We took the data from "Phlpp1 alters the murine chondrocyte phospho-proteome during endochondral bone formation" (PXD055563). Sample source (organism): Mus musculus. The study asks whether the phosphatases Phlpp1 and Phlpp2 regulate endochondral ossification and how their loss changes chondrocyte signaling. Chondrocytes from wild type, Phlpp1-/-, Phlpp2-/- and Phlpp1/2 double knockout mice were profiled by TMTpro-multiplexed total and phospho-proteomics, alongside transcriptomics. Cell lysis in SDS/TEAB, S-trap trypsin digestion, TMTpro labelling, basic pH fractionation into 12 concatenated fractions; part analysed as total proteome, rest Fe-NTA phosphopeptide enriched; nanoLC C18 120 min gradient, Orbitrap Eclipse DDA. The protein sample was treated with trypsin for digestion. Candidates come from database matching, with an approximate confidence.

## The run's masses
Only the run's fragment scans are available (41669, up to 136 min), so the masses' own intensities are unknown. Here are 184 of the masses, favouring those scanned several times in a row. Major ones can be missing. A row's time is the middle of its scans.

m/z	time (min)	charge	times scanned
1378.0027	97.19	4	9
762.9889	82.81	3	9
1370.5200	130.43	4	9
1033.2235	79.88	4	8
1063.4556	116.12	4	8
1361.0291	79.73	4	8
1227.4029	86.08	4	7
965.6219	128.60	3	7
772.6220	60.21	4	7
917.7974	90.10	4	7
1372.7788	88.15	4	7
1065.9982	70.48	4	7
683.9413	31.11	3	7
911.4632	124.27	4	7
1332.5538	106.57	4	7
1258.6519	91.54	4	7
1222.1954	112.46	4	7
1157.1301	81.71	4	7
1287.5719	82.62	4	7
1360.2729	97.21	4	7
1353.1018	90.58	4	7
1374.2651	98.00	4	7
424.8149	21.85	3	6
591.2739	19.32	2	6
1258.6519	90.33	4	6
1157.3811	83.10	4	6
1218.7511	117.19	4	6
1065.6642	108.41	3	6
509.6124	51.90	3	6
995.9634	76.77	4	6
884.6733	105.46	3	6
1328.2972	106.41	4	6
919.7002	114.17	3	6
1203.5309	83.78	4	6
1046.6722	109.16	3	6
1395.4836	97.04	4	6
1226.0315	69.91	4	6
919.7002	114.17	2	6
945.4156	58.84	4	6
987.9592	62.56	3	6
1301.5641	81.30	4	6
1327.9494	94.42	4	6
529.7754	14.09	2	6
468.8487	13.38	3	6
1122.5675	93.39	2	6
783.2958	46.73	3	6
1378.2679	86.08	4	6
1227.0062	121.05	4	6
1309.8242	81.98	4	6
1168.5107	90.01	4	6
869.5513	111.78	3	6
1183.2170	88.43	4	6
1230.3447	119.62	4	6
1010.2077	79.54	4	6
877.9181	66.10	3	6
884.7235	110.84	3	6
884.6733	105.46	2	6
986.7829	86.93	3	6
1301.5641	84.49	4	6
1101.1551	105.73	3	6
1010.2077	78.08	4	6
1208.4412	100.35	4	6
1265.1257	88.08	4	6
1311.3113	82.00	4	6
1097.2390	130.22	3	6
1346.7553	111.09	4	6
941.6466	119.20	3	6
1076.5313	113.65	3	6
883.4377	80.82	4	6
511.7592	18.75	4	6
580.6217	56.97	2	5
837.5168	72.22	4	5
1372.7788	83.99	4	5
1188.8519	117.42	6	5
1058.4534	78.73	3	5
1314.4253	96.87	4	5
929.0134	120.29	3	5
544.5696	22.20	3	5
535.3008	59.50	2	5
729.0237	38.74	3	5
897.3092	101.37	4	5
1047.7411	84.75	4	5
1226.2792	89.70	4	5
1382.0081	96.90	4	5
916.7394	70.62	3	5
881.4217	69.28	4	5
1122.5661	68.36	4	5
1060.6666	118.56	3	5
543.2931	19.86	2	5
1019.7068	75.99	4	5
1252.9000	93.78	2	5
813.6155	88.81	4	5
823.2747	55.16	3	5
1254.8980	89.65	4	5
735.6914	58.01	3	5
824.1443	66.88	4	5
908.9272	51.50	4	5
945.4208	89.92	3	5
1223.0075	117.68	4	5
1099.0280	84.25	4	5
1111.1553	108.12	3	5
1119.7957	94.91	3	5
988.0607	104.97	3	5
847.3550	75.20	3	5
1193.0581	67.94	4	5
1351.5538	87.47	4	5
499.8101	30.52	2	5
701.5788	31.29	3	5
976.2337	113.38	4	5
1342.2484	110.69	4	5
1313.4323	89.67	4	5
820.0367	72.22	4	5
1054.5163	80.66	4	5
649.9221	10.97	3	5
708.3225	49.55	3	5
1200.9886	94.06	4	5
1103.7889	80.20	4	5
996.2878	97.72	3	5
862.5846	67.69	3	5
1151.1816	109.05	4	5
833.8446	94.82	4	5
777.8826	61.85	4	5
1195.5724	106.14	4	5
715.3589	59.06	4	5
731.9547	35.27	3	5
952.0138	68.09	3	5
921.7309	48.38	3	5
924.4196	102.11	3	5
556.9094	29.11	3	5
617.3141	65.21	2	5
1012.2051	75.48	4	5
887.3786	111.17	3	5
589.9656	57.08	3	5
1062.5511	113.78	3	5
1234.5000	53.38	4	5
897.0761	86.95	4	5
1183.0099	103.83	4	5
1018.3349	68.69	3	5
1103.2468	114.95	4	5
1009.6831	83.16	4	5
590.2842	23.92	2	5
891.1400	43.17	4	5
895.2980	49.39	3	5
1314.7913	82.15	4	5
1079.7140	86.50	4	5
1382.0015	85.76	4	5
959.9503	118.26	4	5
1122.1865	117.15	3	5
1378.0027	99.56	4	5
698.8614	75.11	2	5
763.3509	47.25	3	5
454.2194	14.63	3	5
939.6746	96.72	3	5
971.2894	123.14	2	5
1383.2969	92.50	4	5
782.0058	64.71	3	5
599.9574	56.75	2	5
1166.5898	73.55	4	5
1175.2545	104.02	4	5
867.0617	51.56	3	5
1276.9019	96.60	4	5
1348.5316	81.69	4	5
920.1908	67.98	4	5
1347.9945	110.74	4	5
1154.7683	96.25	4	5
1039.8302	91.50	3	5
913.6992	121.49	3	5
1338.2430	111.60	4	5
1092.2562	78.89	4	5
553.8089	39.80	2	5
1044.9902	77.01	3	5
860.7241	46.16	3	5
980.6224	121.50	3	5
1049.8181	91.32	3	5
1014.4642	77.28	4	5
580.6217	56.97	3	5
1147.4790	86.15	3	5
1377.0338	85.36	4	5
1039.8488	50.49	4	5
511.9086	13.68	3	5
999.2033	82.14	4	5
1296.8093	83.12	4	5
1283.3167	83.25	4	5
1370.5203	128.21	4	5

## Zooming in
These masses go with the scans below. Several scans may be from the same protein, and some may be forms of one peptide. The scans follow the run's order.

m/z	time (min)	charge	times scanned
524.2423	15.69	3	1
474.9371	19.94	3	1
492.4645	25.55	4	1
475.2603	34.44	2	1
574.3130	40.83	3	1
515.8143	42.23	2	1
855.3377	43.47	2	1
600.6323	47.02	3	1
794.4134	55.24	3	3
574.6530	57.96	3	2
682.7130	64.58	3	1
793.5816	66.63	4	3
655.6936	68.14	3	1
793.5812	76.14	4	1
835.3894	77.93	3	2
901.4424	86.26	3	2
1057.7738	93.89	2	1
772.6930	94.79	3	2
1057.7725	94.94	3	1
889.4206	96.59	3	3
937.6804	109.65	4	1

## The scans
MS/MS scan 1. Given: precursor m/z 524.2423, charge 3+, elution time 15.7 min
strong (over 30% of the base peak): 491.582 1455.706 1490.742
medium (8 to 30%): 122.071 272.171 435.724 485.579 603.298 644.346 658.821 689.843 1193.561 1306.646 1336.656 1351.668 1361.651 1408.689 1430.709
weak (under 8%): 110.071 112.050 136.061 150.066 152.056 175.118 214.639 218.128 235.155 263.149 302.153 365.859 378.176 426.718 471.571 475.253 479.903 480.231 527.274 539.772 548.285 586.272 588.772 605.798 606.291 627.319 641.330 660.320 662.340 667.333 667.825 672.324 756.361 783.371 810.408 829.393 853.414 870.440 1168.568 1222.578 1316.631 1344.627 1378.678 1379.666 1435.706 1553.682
Leading candidate: (tmtpro)-C(cam)S(ph)SAHRSEPR
Probability: 0.50
Other possibilities: (tmtpro)-C(cam)SS(ph)AHRSEPR 0.40
Too few site-determining ions to place the modification firmly.
Assigned peaks, taking the likeliest candidate: [(110.07, "imm. H"), (175.12, "y1"), (272.17, "y2"), (426.72, "y7(2+)"), (491.58, "precursor-H3PO4(3+)"), (627.32, "y5-NH3"), (644.35, "y5"), (829.39, "b5-H3PO4")]

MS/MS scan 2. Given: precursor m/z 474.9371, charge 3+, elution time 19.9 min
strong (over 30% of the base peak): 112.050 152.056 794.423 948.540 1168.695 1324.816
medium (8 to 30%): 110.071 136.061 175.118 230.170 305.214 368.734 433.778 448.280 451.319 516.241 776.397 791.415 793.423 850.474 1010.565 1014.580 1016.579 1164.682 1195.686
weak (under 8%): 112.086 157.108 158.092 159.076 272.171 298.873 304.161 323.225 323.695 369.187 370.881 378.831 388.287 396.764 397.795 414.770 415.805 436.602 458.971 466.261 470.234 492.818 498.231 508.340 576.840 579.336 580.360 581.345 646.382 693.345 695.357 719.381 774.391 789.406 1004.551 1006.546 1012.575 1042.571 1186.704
Leading candidate: no confident match

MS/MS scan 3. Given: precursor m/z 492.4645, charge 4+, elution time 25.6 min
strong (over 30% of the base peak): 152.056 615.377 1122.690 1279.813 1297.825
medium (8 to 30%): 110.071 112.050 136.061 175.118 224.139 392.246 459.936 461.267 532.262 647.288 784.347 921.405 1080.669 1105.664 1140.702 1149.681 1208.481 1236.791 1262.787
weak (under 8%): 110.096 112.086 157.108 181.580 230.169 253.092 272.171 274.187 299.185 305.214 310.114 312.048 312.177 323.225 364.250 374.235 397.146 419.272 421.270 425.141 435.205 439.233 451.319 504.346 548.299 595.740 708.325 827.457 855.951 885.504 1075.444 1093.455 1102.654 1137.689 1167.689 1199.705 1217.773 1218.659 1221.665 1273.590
Leading candidate: (tmtpro)-SS(ph)SLDGDHHDGYHR
Probability: 0.70
Other possibilities: (tmtpro)-SSS(ph)LDGDHHDGYHR 0.25
Too few site-determining ions to place the modification firmly.
Assigned peaks, taking the likeliest candidate: [(110.07, "imm. H"), (112.09, "imm. R-NH3"), (157.11, "y1-H2O"), (175.12, "y1"), (305.21, "tag ion"), (310.11, "GDH internal"), (312.18, "y2"), (364.25, "a1"), (392.25, "b1"), (425.14, "DGDH internal"), (461.27, "b2-H3PO4"), (532.26, "y4"), (548.30, "b3-H3PO4"), (595.74, "y10-H2O(2+)"), (647.29, "y5"), (784.35, "y6"), (921.41, "y7"), (1075.44, "y9-H2O"), (1093.46, "y9"), (1208.48, "y10")]

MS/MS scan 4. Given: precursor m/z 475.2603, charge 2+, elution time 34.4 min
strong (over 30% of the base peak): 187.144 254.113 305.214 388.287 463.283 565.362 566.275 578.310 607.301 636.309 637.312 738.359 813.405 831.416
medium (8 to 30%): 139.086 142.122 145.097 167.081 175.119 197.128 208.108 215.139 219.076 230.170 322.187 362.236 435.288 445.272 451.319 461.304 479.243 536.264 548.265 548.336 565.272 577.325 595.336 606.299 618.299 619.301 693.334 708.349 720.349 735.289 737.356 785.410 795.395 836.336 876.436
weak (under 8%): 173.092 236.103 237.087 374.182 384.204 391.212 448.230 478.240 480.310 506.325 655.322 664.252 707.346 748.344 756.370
Leading candidate: (tmtpro)-GGGGGNAR
Probability: 0.90
Assigned peaks: [(175.12, "y1"), (305.21, "tag ion"), (362.24, "b1")]

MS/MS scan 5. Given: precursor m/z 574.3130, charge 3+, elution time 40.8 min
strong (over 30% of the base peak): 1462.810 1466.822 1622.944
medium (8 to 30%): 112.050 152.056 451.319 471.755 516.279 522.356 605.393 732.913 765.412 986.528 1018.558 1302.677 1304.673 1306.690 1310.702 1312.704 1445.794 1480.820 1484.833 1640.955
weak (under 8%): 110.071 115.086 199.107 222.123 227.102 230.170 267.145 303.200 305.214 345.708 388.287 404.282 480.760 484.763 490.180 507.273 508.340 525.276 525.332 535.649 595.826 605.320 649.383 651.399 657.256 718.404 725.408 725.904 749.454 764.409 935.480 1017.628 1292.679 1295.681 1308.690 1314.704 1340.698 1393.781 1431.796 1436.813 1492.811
Leading candidate: (tmtpro)-S(ph)SGSISGRPGK(tmtpro)
Probability: 0.40
Other possibilities: (tmtpro)-SSGS(ph)ISGRPGK(tmtpro) 0.25; (tmtpro)-SS(ph)GSISGRPGK(tmtpro) 0.20
Too few site-determining ions to place the modification firmly.
Assigned peaks, taking the likeliest candidate: [(303.20, "y3(2+)"), (305.21, "tag ion"), (451.32, "y1"), (508.34, "y2"), (605.32, "b4-H3PO4"), (605.39, "y3"), (718.40, "b5-H3PO4"), (1018.56, "b8-H3PO4")]

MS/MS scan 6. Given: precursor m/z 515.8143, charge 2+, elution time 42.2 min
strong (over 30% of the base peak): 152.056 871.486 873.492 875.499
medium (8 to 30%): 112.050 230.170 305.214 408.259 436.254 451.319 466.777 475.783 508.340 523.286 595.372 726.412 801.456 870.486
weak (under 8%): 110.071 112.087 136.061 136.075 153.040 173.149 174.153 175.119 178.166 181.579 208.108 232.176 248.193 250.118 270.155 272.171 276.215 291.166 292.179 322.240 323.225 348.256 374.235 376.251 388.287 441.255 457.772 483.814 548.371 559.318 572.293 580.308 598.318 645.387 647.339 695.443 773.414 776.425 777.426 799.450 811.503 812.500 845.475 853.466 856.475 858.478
Leading candidate: no peptide assigned

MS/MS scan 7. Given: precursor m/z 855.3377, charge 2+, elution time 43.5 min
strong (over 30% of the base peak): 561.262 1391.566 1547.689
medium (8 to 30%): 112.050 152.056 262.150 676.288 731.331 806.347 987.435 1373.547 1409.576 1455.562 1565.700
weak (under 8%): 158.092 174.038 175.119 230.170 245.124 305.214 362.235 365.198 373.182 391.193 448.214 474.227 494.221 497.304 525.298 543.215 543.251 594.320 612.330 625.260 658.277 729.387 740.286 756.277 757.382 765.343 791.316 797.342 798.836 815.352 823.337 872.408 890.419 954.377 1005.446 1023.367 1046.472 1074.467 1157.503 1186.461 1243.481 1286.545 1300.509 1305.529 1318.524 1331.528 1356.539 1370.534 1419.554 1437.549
Leading candidate: (tmtpro)-GYS(ph)YDDSM(ox)ESR
Probability: 0.99
Assigned peaks: [(158.09, "y1-NH3"), (175.12, "y1"), (245.12, "y2-NH3"), (262.15, "y2"), (305.21, "tag ion"), (362.24, "b1"), (373.18, "y3-H2O"), (391.19, "y3"), (474.23, "y4-CH4SO"), (497.30, "a2"), (525.30, "b2"), (561.26, "y5-CH4SO"), (594.32, "b3-H3PO4"), (625.26, "y5"), (676.29, "y6-CH4SO"), (740.29, "y6"), (757.38, "b4-H3PO4"), (791.32, "y7-CH4SO"), (806.35, "precursor-H3PO4(2+)"), (823.34, "precursor-CH4SO(2+)"), (872.41, "b5-H3PO4"), (954.38, "y8-CH4SO"), (987.44, "b6-H3PO4"), (1074.47, "b7-H3PO4")]

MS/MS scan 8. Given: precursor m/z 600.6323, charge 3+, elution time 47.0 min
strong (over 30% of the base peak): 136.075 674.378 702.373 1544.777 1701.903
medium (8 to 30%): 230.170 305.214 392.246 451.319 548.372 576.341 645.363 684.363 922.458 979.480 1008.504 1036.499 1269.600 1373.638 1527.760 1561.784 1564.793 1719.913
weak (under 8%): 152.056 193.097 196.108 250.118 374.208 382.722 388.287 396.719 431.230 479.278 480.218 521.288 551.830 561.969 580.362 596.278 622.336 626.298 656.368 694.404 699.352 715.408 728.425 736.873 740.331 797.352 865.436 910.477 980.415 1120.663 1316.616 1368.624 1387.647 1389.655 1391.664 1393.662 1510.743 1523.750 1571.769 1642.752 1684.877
Leading candidate: (tmtpro)-RDS(ph)FSENEK(tmtpro)
Probability: 0.90
Assigned peaks: [(305.21, "tag ion"), (396.72, "b4-H3PO4(2+)"), (451.32, "y1"), (480.22, "b5-H2O(2+)"), (576.34, "b2"), (580.36, "y2"), (626.30, "b8-H3PO4(2+)"), (645.36, "b3-H3PO4"), (694.40, "y3"), (910.48, "y5"), (1008.50, "b6-H3PO4")]

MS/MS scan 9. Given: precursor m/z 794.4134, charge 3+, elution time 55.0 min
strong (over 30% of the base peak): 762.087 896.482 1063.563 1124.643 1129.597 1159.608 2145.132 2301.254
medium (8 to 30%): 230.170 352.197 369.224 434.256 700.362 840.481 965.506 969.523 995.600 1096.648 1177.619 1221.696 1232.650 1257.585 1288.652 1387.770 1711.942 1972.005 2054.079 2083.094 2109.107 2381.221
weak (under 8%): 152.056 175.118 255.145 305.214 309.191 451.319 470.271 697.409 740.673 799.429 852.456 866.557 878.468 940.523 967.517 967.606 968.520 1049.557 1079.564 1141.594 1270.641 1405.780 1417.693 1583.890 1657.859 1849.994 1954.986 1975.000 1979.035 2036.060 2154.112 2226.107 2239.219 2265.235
Leading candidate: (tmtpro)-EK(tmtpro)EEPPS(ph)PVETTPPR
Probability: 0.99
Assigned peaks: [(175.12, "y1"), (255.15, "y2-NH3"), (305.21, "tag ion"), (352.20, "y3-NH3"), (369.22, "y3"), (434.26, "b1"), (470.27, "y4"), (700.36, "y6"), (799.43, "y7"), (866.56, "b2"), (878.47, "y8-H2O"), (896.48, "y8"), (965.51, "y9-H3PO4"), (967.61, "a3"), (995.60, "b3"), (1096.65, "a4"), (1124.64, "b4"), (1159.61, "y11-H3PO4"), (1221.70, "b5"), (1257.59, "y11"), (1288.65, "y12-H3PO4"), (1387.77, "b7-H3PO4"), (1417.69, "y13-H3PO4"), (1583.89, "b9-H3PO4"), (1849.99, "y14-H3PO4"), (2381.22, "precursor")]

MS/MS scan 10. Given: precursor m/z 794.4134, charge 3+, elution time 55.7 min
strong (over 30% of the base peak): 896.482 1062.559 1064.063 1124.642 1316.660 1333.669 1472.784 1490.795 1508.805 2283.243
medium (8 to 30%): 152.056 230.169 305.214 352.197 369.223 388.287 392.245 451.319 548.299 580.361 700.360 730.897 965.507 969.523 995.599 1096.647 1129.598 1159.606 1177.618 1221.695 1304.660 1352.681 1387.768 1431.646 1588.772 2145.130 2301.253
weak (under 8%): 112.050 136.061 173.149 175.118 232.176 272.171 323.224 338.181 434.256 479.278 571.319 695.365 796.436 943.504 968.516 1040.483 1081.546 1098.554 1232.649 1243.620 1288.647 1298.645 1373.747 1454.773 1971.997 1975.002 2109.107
The same precursor as scan 9. Recurring here: that scan's b1, b3, b4, b5, y1, y3, y6 and y8.
Leading candidate: (tmtpro)-EK(tmtpro)EEPPS(ph)PVETTPPR
Probability: 0.99
Assigned peaks: [(175.12, "y1"), (272.17, "y2"), (305.21, "tag ion"), (352.20, "y3-NH3"), (369.22, "y3"), (434.26, "b1"), (571.32, "y5"), (700.36, "y6"), (896.48, "y8"), (965.51, "y9-H3PO4"), (995.60, "b3"), (1062.56, "y10-H3PO4"), (1096.65, "a4"), (1124.64, "b4"), (1159.61, "y11-H3PO4"), (1221.70, "b5"), (1288.65, "y12-H3PO4"), (1387.77, "b7-H3PO4")]

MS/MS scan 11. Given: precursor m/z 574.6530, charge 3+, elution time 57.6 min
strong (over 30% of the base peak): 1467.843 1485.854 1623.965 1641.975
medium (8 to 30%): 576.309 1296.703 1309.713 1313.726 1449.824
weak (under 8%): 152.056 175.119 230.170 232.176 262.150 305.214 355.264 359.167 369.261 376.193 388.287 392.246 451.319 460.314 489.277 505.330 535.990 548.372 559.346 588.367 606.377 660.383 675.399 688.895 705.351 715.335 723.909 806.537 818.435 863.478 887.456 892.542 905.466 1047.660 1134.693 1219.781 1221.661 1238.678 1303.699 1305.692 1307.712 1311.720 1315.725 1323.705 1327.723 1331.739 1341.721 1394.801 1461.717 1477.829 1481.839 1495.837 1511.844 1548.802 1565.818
Leading candidate: (tmtpro)-K(tmtpro)S(ph)LESINSR
Probability: 0.90
Assigned peaks: [(175.12, "y1"), (262.15, "y2"), (305.21, "tag ion"), (359.17, "y3-NH3"), (369.26, "b1(2+)"), (376.19, "y3"), (460.31, "b3-H3PO4(2+)"), (489.28, "y4"), (576.31, "y5"), (705.35, "y6"), (806.54, "b2-H3PO4"), (818.44, "y7"), (887.46, "y8-H3PO4")]

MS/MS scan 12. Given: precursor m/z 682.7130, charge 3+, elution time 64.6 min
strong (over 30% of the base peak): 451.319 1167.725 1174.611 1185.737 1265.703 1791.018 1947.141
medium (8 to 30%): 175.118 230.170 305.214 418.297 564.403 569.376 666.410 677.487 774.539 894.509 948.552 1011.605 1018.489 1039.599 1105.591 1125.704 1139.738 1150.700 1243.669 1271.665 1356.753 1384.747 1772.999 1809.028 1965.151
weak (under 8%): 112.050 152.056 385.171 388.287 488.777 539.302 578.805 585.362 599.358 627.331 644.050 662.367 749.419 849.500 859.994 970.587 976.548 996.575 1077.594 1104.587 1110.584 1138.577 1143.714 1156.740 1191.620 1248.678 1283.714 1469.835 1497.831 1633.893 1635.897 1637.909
Leading candidate: (tmtpro)-RVAGGSGSES(ph)PLLK(tmtpro)
Probability: 0.90
Assigned peaks: [(305.21, "tag ion"), (451.32, "y1"), (488.78, "b8(2+)"), (564.40, "y2"), (677.49, "y3"), (749.42, "b13-H3PO4(2+)"), (774.54, "y4"), (948.55, "a8"), (976.55, "b8"), (1077.59, "a9"), (1105.59, "b9"), (1174.61, "b10-H3PO4"), (1271.67, "b11-H3PO4"), (1384.75, "b12-H3PO4"), (1497.83, "b13-H3PO4")]

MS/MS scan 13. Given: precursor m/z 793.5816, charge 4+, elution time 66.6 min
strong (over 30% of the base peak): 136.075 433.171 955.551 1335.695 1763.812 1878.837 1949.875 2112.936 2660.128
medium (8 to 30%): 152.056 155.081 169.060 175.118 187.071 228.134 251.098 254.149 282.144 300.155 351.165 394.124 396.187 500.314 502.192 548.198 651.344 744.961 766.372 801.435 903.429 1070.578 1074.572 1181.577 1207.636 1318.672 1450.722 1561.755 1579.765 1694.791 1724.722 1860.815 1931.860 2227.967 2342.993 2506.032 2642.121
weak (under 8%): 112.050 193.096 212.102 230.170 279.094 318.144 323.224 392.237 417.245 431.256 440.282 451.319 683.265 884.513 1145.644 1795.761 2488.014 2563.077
Leading candidate: (tmtpro)-EGINPGY(ph)DDYADSDEDQHDAYLER
Probability: 0.30
Other possibilities: (tmtpro)-EGINPGYDDY(ph)ADSDEDQHDAYLER 0.25
Too few site-determining ions to place the modification firmly.
Assigned peaks, taking the likeliest candidate: [(136.08, "imm. Y"), (175.12, "y1"), (282.14, "y4-NH3(2+)"), (417.25, "y3"), (651.34, "y5"), (766.37, "y6"), (903.43, "y7")]

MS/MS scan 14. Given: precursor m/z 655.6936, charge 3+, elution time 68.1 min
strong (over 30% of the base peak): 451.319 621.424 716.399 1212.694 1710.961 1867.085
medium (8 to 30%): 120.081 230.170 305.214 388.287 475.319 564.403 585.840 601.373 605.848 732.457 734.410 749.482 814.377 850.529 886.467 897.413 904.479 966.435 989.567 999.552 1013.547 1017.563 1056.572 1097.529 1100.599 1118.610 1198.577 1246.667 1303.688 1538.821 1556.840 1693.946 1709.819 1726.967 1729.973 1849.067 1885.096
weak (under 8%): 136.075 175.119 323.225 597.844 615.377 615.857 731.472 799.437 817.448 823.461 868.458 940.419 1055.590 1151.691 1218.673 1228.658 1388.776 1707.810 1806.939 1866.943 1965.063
Leading candidate: (tmtpro)-RAS(ph)DTSLTQGLK(tmtpro)
Probability: 0.90
Assigned peaks: [(305.21, "tag ion"), (451.32, "y1"), (564.40, "y2"), (601.37, "b3-H3PO4"), (621.42, "y3"), (716.40, "b4-H3PO4"), (731.47, "y4-H2O"), (732.46, "y4-NH3"), (749.48, "y4"), (814.38, "b4"), (817.45, "b5-H3PO4"), (850.53, "y5"), (897.41, "b5-H2O"), (904.48, "b6-H3PO4"), (1017.56, "b7-H3PO4"), (1097.53, "b7-H2O"), (1118.61, "b8-H3PO4"), (1151.69, "y8"), (1198.58, "b8-H2O"), (1246.67, "b9-H3PO4"), (1303.69, "b10-H3PO4"), (1965.06, "precursor")]

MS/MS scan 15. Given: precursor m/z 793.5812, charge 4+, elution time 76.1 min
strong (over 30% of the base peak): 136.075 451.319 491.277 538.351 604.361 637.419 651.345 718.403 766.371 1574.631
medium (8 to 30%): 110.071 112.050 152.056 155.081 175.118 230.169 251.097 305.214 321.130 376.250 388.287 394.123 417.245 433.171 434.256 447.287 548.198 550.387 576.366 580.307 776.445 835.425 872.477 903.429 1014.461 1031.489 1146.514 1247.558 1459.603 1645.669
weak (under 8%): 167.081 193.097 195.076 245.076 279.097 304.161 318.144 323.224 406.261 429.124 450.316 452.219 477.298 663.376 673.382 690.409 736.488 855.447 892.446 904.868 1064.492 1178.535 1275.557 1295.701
Leading candidate: (tmtpro)-EGINPGYDDYADS(ph)DEDQHDAYLER
Probability: 0.99
Assigned peaks: [(110.07, "imm. H"), (136.08, "imm. Y"), (155.08, "PG internal"), (175.12, "y1"), (245.08, "DE internal"), (279.10, "YD internal"), (304.16, "y2"), (305.21, "tag ion"), (318.14, "PGY internal"), (394.12, "YDD internal"), (406.26, "a1"), (417.25, "y3"), (433.17, "PGYD internal"), (434.26, "b1"), (452.22, "y7(2+)"), (491.28, "b2"), (548.20, "PGYDD internal"), (576.37, "a3"), (580.31, "y4"), (604.36, "b3"), (651.35, "y5"), (690.41, "a4"), (718.40, "b4"), (766.37, "y6"), (855.45, "b6-NH3"), (872.48, "b6"), (903.43, "y7"), (904.87, "y15-H3PO4(2+)"), (1014.46, "y8-NH3"), (1031.49, "y8"), (1146.51, "y9"), (1275.56, "y10"), (1459.60, "y12-H3PO4"), (1574.63, "y13-H3PO4"), (1645.67, "y14-H3PO4")]

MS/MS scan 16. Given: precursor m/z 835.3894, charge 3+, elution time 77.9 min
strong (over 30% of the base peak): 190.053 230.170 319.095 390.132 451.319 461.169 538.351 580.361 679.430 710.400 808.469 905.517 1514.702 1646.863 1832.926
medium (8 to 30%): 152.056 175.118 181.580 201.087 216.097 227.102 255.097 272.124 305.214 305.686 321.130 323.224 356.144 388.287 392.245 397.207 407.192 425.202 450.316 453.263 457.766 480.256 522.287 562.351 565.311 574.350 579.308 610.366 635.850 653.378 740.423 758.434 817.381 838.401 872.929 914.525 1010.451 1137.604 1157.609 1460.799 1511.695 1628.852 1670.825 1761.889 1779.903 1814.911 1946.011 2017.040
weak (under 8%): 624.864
Leading candidate: (ac)-M(ox)EAALADGEPDRSS(ph)LLGDSK(tmtpro)
Probability: 0.55
Other possibilities: (ac)-M(ox)EAALADGEPDRS(ph)SLLGDSK(tmtpro) 0.40
Too few site-determining ions to place the modification firmly.
Assigned peaks, taking the likeliest candidate: [(190.05, "b1"), (201.09, "EA internal"), (227.10, "EP internal"), (255.10, "b2-CH4SO"), (272.12, "EAA internal"), (305.21, "tag ion"), (319.10, "b2"), (390.13, "b3"), (451.32, "y1"), (461.17, "b4"), (538.35, "y2"), (624.86, "y9-H3PO4(2+)"), (653.38, "y3"), (710.40, "y4"), (872.93, "y13(2+)"), (1460.80, "y11-H3PO4"), (1646.86, "y13-H3PO4"), (1761.89, "y14-H3PO4"), (1832.93, "y15-H3PO4"), (1946.01, "y16-H3PO4"), (2017.04, "y17-H3PO4")]

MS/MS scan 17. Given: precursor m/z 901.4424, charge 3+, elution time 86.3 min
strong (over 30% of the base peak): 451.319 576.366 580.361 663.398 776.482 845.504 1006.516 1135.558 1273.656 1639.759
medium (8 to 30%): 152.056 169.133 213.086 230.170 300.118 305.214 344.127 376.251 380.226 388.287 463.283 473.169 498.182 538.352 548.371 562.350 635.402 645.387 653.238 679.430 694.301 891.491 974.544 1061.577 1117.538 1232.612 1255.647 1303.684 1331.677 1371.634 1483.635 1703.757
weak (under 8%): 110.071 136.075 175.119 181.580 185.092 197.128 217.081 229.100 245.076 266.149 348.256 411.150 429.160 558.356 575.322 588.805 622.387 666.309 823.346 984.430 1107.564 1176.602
Leading candidate: (tmtpro)-ASLSPMDEPVPDSES(ph)PVEK(tmtpro)
Probability: 0.95
Assigned peaks: [(169.13, "PV-CO internal"), (185.09, "SP internal"), (197.13, "PV internal"), (213.09, "PD internal"), (217.08, "SE internal"), (229.10, "PM internal"), (245.08, "DE internal"), (300.12, "PDS internal"), (305.21, "tag ion"), (344.13, "PMD internal"), (348.26, "a1"), (376.25, "b1"), (429.16, "PDSE internal"), (451.32, "y1"), (463.28, "b2"), (473.17, "PMDE internal"), (548.37, "a3"), (558.36, "b3-H2O"), (562.35, "y2-H2O"), (576.37, "b3"), (580.36, "y2"), (588.81, "y8-H3PO4(2+)"), (635.40, "a4"), (645.39, "b4-H2O"), (663.40, "b4"), (679.43, "y3"), (776.48, "y4"), (845.50, "y5-H3PO4"), (891.49, "b6"), (974.54, "y6-H3PO4"), (1006.52, "b7"), (1061.58, "y7-H3PO4"), (1107.56, "a8"), (1135.56, "b8"), (1176.60, "y8-H3PO4"), (1232.61, "b9"), (1273.66, "y9-H3PO4"), (1303.68, "a10"), (1331.68, "b10"), (1371.63, "y9")]

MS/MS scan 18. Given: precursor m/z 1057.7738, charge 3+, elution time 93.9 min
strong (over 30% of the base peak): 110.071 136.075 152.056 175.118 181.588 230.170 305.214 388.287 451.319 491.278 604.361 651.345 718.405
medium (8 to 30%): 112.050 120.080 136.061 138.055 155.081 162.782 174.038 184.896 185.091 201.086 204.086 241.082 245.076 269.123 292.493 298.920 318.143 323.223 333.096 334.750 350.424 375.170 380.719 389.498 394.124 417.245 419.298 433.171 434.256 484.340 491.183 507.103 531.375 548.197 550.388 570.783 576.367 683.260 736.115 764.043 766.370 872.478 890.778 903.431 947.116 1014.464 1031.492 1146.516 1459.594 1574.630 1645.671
The same neutral mass as scan 15, in a different charge state, but 18 min later. The peaks in common include that scan's b6, y1, y3, y5, y6, y7, y8 and y9.
Leading candidate: (tmtpro)-EGINPGYDDYADS(ph)DEDQHDAYLER
Probability: 0.98
Assigned peaks: [(110.07, "imm. H"), (136.08, "imm. Y"), (155.08, "PG internal"), (175.12, "y1"), (245.08, "DE internal"), (269.12, "NPG internal"), (305.21, "tag ion"), (318.14, "PGY internal"), (394.12, "YDD internal"), (417.25, "y3"), (433.17, "PGYD internal"), (434.26, "b1"), (491.28, "b2"), (548.20, "PGYDD internal"), (576.37, "a3"), (604.36, "b3"), (651.35, "y5"), (718.41, "b4"), (766.37, "y6"), (872.48, "b6"), (903.43, "y7"), (1014.46, "y8-NH3"), (1031.49, "y8"), (1146.52, "y9"), (1459.59, "y12-H3PO4"), (1574.63, "y13-H3PO4"), (1645.67, "y14-H3PO4")]

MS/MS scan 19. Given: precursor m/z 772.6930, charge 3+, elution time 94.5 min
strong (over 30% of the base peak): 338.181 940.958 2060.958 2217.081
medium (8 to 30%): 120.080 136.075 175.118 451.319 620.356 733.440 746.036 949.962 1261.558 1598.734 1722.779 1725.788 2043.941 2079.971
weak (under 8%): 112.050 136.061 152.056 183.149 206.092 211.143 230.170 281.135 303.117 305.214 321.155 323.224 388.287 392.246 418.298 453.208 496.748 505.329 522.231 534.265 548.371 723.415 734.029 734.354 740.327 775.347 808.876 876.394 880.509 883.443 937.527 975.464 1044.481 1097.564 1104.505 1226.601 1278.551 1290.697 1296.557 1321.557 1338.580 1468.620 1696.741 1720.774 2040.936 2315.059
Leading candidate: (tmtpro)-SLDLFGC(cam)EVTNRS(ph)DYR
Probability: 0.80
Other possibilities: (tmtpro)-SLDLFGC(cam)EVT(ph)NRSDYR 0.20
Too few site-determining ions to place the modification firmly.
Assigned peaks, taking the likeliest candidate: [(120.08, "imm. F"), (136.08, "imm. Y"), (175.12, "y1"), (305.21, "tag ion"), (321.16, "y2-NH3"), (338.18, "y2"), (392.25, "b1"), (453.21, "y3"), (496.75, "y8-H3PO4(2+)"), (505.33, "b2"), (522.23, "y4-H3PO4"), (620.36, "b3"), (733.44, "b4"), (880.51, "b5"), (883.44, "b13-H3PO4(2+)"), (937.53, "b6"), (940.96, "b14-H3PO4(2+)"), (1097.56, "b7"), (1226.60, "b8"), (1338.58, "y11-H3PO4"), (1598.73, "y13-H3PO4")]

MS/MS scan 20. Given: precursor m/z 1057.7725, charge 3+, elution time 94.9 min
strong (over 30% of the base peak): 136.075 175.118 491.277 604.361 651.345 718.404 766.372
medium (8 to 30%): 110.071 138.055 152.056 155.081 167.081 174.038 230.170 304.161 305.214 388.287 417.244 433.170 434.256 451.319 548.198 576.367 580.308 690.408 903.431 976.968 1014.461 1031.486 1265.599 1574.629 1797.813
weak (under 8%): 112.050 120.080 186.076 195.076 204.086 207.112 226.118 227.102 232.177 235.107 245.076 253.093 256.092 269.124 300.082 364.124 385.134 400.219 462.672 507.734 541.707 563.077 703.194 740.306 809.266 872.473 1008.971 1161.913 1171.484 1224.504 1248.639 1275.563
Same neutral mass as scan 15, in a different charge state, but 19 min later. Recurring here: that scan's y2, y3, y4, y5, y6, y7, y8 and y10.
Leading candidate: (tmtpro)-EGINPGYDDYADS(ph)DEDQHDAYLER
Probability: 0.90
Other possibilities: (tmtpro)-EGINPGYDDY(ph)ADSDEDQHDAYLER 0.10
Too few site-determining ions to place the modification firmly.
Assigned peaks, taking the likeliest candidate: [(110.07, "imm. H"), (136.08, "imm. Y"), (155.08, "PG internal"), (175.12, "y1"), (207.11, "YA-CO internal"), (235.11, "YA internal"), (245.08, "DE internal"), (253.09, "HD internal"), (269.12, "NPG internal"), (304.16, "y2"), (305.21, "tag ion"), (400.22, "y3-NH3"), (417.24, "y3"), (433.17, "PGYD internal"), (434.26, "b1"), (491.28, "b2"), (507.73, "y8-NH3(2+)"), (548.20, "PGYDD internal"), (576.37, "a3"), (580.31, "y4"), (604.36, "b3"), (651.35, "y5"), (690.41, "a4"), (718.40, "b4"), (766.37, "y6"), (872.47, "b6"), (903.43, "y7"), (1014.46, "y8-NH3"), (1031.49, "y8"), (1265.60, "b9"), (1275.56, "y10"), (1574.63, "y13-H3PO4")]

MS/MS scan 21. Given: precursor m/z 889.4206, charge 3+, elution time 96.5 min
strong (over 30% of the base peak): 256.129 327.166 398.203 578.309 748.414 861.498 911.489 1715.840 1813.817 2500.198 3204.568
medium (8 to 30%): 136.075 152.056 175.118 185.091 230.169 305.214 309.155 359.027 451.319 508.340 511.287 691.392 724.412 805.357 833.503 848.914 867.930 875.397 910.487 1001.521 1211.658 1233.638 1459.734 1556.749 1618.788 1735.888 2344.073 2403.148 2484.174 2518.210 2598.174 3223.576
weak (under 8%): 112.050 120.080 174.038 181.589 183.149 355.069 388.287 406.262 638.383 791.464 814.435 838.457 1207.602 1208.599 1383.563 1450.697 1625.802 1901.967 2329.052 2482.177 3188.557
Leading candidate: (ac)-AAAAALSGAGAPPAGGGAGGGGS(ph)PPGGWAVAR
Probability: 0.85
Assigned peaks: [(175.12, "y1"), (185.09, "b2"), (256.13, "b3"), (309.16, "b4-H2O"), (327.17, "b4"), (398.20, "b5"), (511.29, "b6"), (910.49, "y9"), (1207.60, "y14-H3PO4"), (1208.60, "y14-H3PO4+i"), (2482.18, "y30")]

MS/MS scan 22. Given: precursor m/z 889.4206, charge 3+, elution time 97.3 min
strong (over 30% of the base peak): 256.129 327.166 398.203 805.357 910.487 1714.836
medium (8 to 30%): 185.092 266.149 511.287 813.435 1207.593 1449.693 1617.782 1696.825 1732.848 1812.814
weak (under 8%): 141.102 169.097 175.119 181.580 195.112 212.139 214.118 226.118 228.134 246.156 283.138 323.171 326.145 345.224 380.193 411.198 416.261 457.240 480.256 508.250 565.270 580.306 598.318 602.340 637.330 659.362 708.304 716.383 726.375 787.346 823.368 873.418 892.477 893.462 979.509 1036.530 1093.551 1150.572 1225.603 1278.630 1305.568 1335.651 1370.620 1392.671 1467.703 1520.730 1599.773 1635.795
The same precursor as scan 21. Shared peaks include scan 21's b2, b3, b4, b5, b6, y1 and y9.
Leading candidate: (ac)-AAAAALSGAGAPPAGGGAGGGGS(ph)PPGGWAVAR
Probability: 0.99
Assigned peaks: [(141.10, "AP-CO internal"), (169.10, "AP internal"), (175.12, "y1"), (185.09, "b2"), (195.11, "PP internal"), (214.12, "AAA internal"), (226.12, "GAP internal"), (228.13, "a3"), (246.16, "y2"), (256.13, "b3"), (266.15, "APP internal"), (283.14, "PAGG internal"), (323.17, "GAPP internal"), (327.17, "b4"), (345.22, "y3"), (380.19, "b5-H2O"), (398.20, "b5"), (411.20, "PAGGGA internal"), (416.26, "y4"), (511.29, "b6"), (580.31, "b7-H2O"), (598.32, "b7"), (602.34, "y5"), (637.33, "b8-H2O"), (659.36, "y6"), (716.38, "y7"), (726.38, "b9"), (813.44, "y8"), (893.46, "y9-NH3"), (910.49, "y9"), (979.51, "y10-H3PO4"), (1036.53, "y11-H3PO4"), (1093.55, "y12-H3PO4"), (1150.57, "y13-H3PO4"), (1207.59, "y14-H3PO4"), (1278.63, "y15-H3PO4"), (1305.57, "y14"), (1335.65, "y16-H3PO4"), (1392.67, "y17-H3PO4"), (1449.69, "y18-H3PO4"), (1520.73, "y19-H3PO4"), (1617.78, "y20-H3PO4"), (1714.84, "y21-H3PO4"), (1812.81, "y21")]

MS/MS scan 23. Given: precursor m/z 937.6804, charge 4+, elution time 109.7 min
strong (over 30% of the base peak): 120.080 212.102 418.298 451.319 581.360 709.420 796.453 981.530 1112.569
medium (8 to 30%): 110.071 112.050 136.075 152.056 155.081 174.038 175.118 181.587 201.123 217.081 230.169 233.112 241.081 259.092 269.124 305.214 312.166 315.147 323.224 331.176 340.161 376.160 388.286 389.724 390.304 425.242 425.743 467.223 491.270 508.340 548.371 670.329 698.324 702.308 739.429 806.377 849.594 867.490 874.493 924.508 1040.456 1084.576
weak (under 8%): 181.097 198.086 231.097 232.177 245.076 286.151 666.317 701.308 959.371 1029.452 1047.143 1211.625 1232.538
Leading candidate: (tmtpro)-LYQSAGGMP(ox)GGMPGGFPGGGAPPS(ph)GGASSGPTIEEVD with an M+1 precursor
Probability: 0.20
Other possibilities: (tmtpro)-LYQSAGGMPGGM(ox)PGGFPGGGAPPSGGAS(ph)SGPTIEEVD with an M+1 precursor 0.10; (tmtpro)-LYQSAGGMPGGM(ox)PGGFPGGGAPPSGGASS(ph)GPTIEEVD with an M+1 precursor 0.10; (tmtpro)-LYQSAGGMPGGM(ox)PGGFPGGGAPPS(ph)GGASSGPTIEEVD with an M+1 precursor 0.10
Too few site-determining ions to place the modification firmly.
Assigned peaks, taking the likeliest candidate: [(120.08, "imm. F"), (136.08, "imm. Y"), (212.10, "PGG internal"), (233.11, "y2"), (269.12, "PGGG internal"), (305.21, "tag ion"), (340.16, "PGGGA internal"), (390.30, "a1"), (418.30, "b1"), (581.36, "b2"), (709.42, "b3"), (796.45, "b4"), (867.49, "b5"), (924.51, "b6"), (981.53, "b7"), (1084.58, "a8"), (1112.57, "b8")]

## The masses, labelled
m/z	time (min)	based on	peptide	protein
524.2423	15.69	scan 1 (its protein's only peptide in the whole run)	(tmtpro)-C(cam)S(ph)SAHRSEPR (site uncertain)	Trmt13 (rests on one peptide)
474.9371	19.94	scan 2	no label	-
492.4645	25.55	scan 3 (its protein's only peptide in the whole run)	(tmtpro)-SS(ph)SLDGDHHDGYHR (site uncertain)	Wdr33 (rests on one peptide)
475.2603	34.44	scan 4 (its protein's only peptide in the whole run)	(tmtpro)-GGGGGNAR	Ufl1 (rests on one peptide)
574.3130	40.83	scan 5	(tmtpro)-S(ph)SGSISGRPGK(tmtpro) (site uncertain)	Fhdc1
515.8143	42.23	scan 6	no label	-
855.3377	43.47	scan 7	(tmtpro)-GYS(ph)YDDSM(ox)ESR	Cwc22
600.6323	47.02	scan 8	(tmtpro)-RDS(ph)FSENEK(tmtpro)	Cwc22
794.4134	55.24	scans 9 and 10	(tmtpro)-EK(tmtpro)EEPPS(ph)PVETTPPR	Phf2
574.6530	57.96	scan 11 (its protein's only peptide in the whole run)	(tmtpro)-K(tmtpro)S(ph)LESINSR	Rpl30 (rests on one peptide)
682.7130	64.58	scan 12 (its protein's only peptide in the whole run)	(tmtpro)-RVAGGSGSES(ph)PLLK(tmtpro)	Ptdss2 (rests on one peptide)
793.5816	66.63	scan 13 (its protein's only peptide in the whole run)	(tmtpro)-EGINPGY(ph)DDYADSDEDQHDAYLER (only a guess)	Ssrp1, if the peptide is right (rests on one peptide)
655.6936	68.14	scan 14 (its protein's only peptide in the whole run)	(tmtpro)-RAS(ph)DTSLTQGLK(tmtpro)	Sik1 (rests on one peptide)
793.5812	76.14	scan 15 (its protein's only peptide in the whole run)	(tmtpro)-EGINPGYDDYADS(ph)DEDQHDAYLER	Ssrp1 (rests on one peptide)
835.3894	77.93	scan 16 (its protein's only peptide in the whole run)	(ac)-M(ox)EAALADGEPDRSS(ph)LLGDSK(tmtpro) (site uncertain)	Osbpl8 (rests on one peptide)
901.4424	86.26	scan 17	(tmtpro)-ASLSPMDEPVPDSES(ph)PVEK(tmtpro)	Map1b
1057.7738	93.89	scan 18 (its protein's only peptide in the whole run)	(tmtpro)-EGINPGYDDYADS(ph)DEDQHDAYLER	Ssrp1 (rests on one peptide)
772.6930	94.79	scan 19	(tmtpro)-SLDLFGC(cam)EVTNRS(ph)DYR (site uncertain)	Anp32b
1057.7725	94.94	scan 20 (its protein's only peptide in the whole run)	(tmtpro)-EGINPGYDDYADS(ph)DEDQHDAYLER (site uncertain)	Ssrp1 (rests on one peptide)
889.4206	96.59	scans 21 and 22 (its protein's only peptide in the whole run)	(ac)-AAAAALSGAGAPPAGGGAGGGGS(ph)PPGGWAVAR	Foxk2 (rests on one peptide)
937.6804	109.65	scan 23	(tmtpro)-LYQSAGGMP(ox)GGMPGGFPGGGAPPS(ph)GGASSGPTIEEVD with an M+1 precursor (only a guess)	Hspa8, if the peptide is right

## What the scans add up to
- Scans 7 and 8: 2 peptides of Pre-mRNA-splicing factor CWC22 homolog (Cwc22, Q8C5N3). These scans cover residues 58-68 and 827-835 of its 908 residues.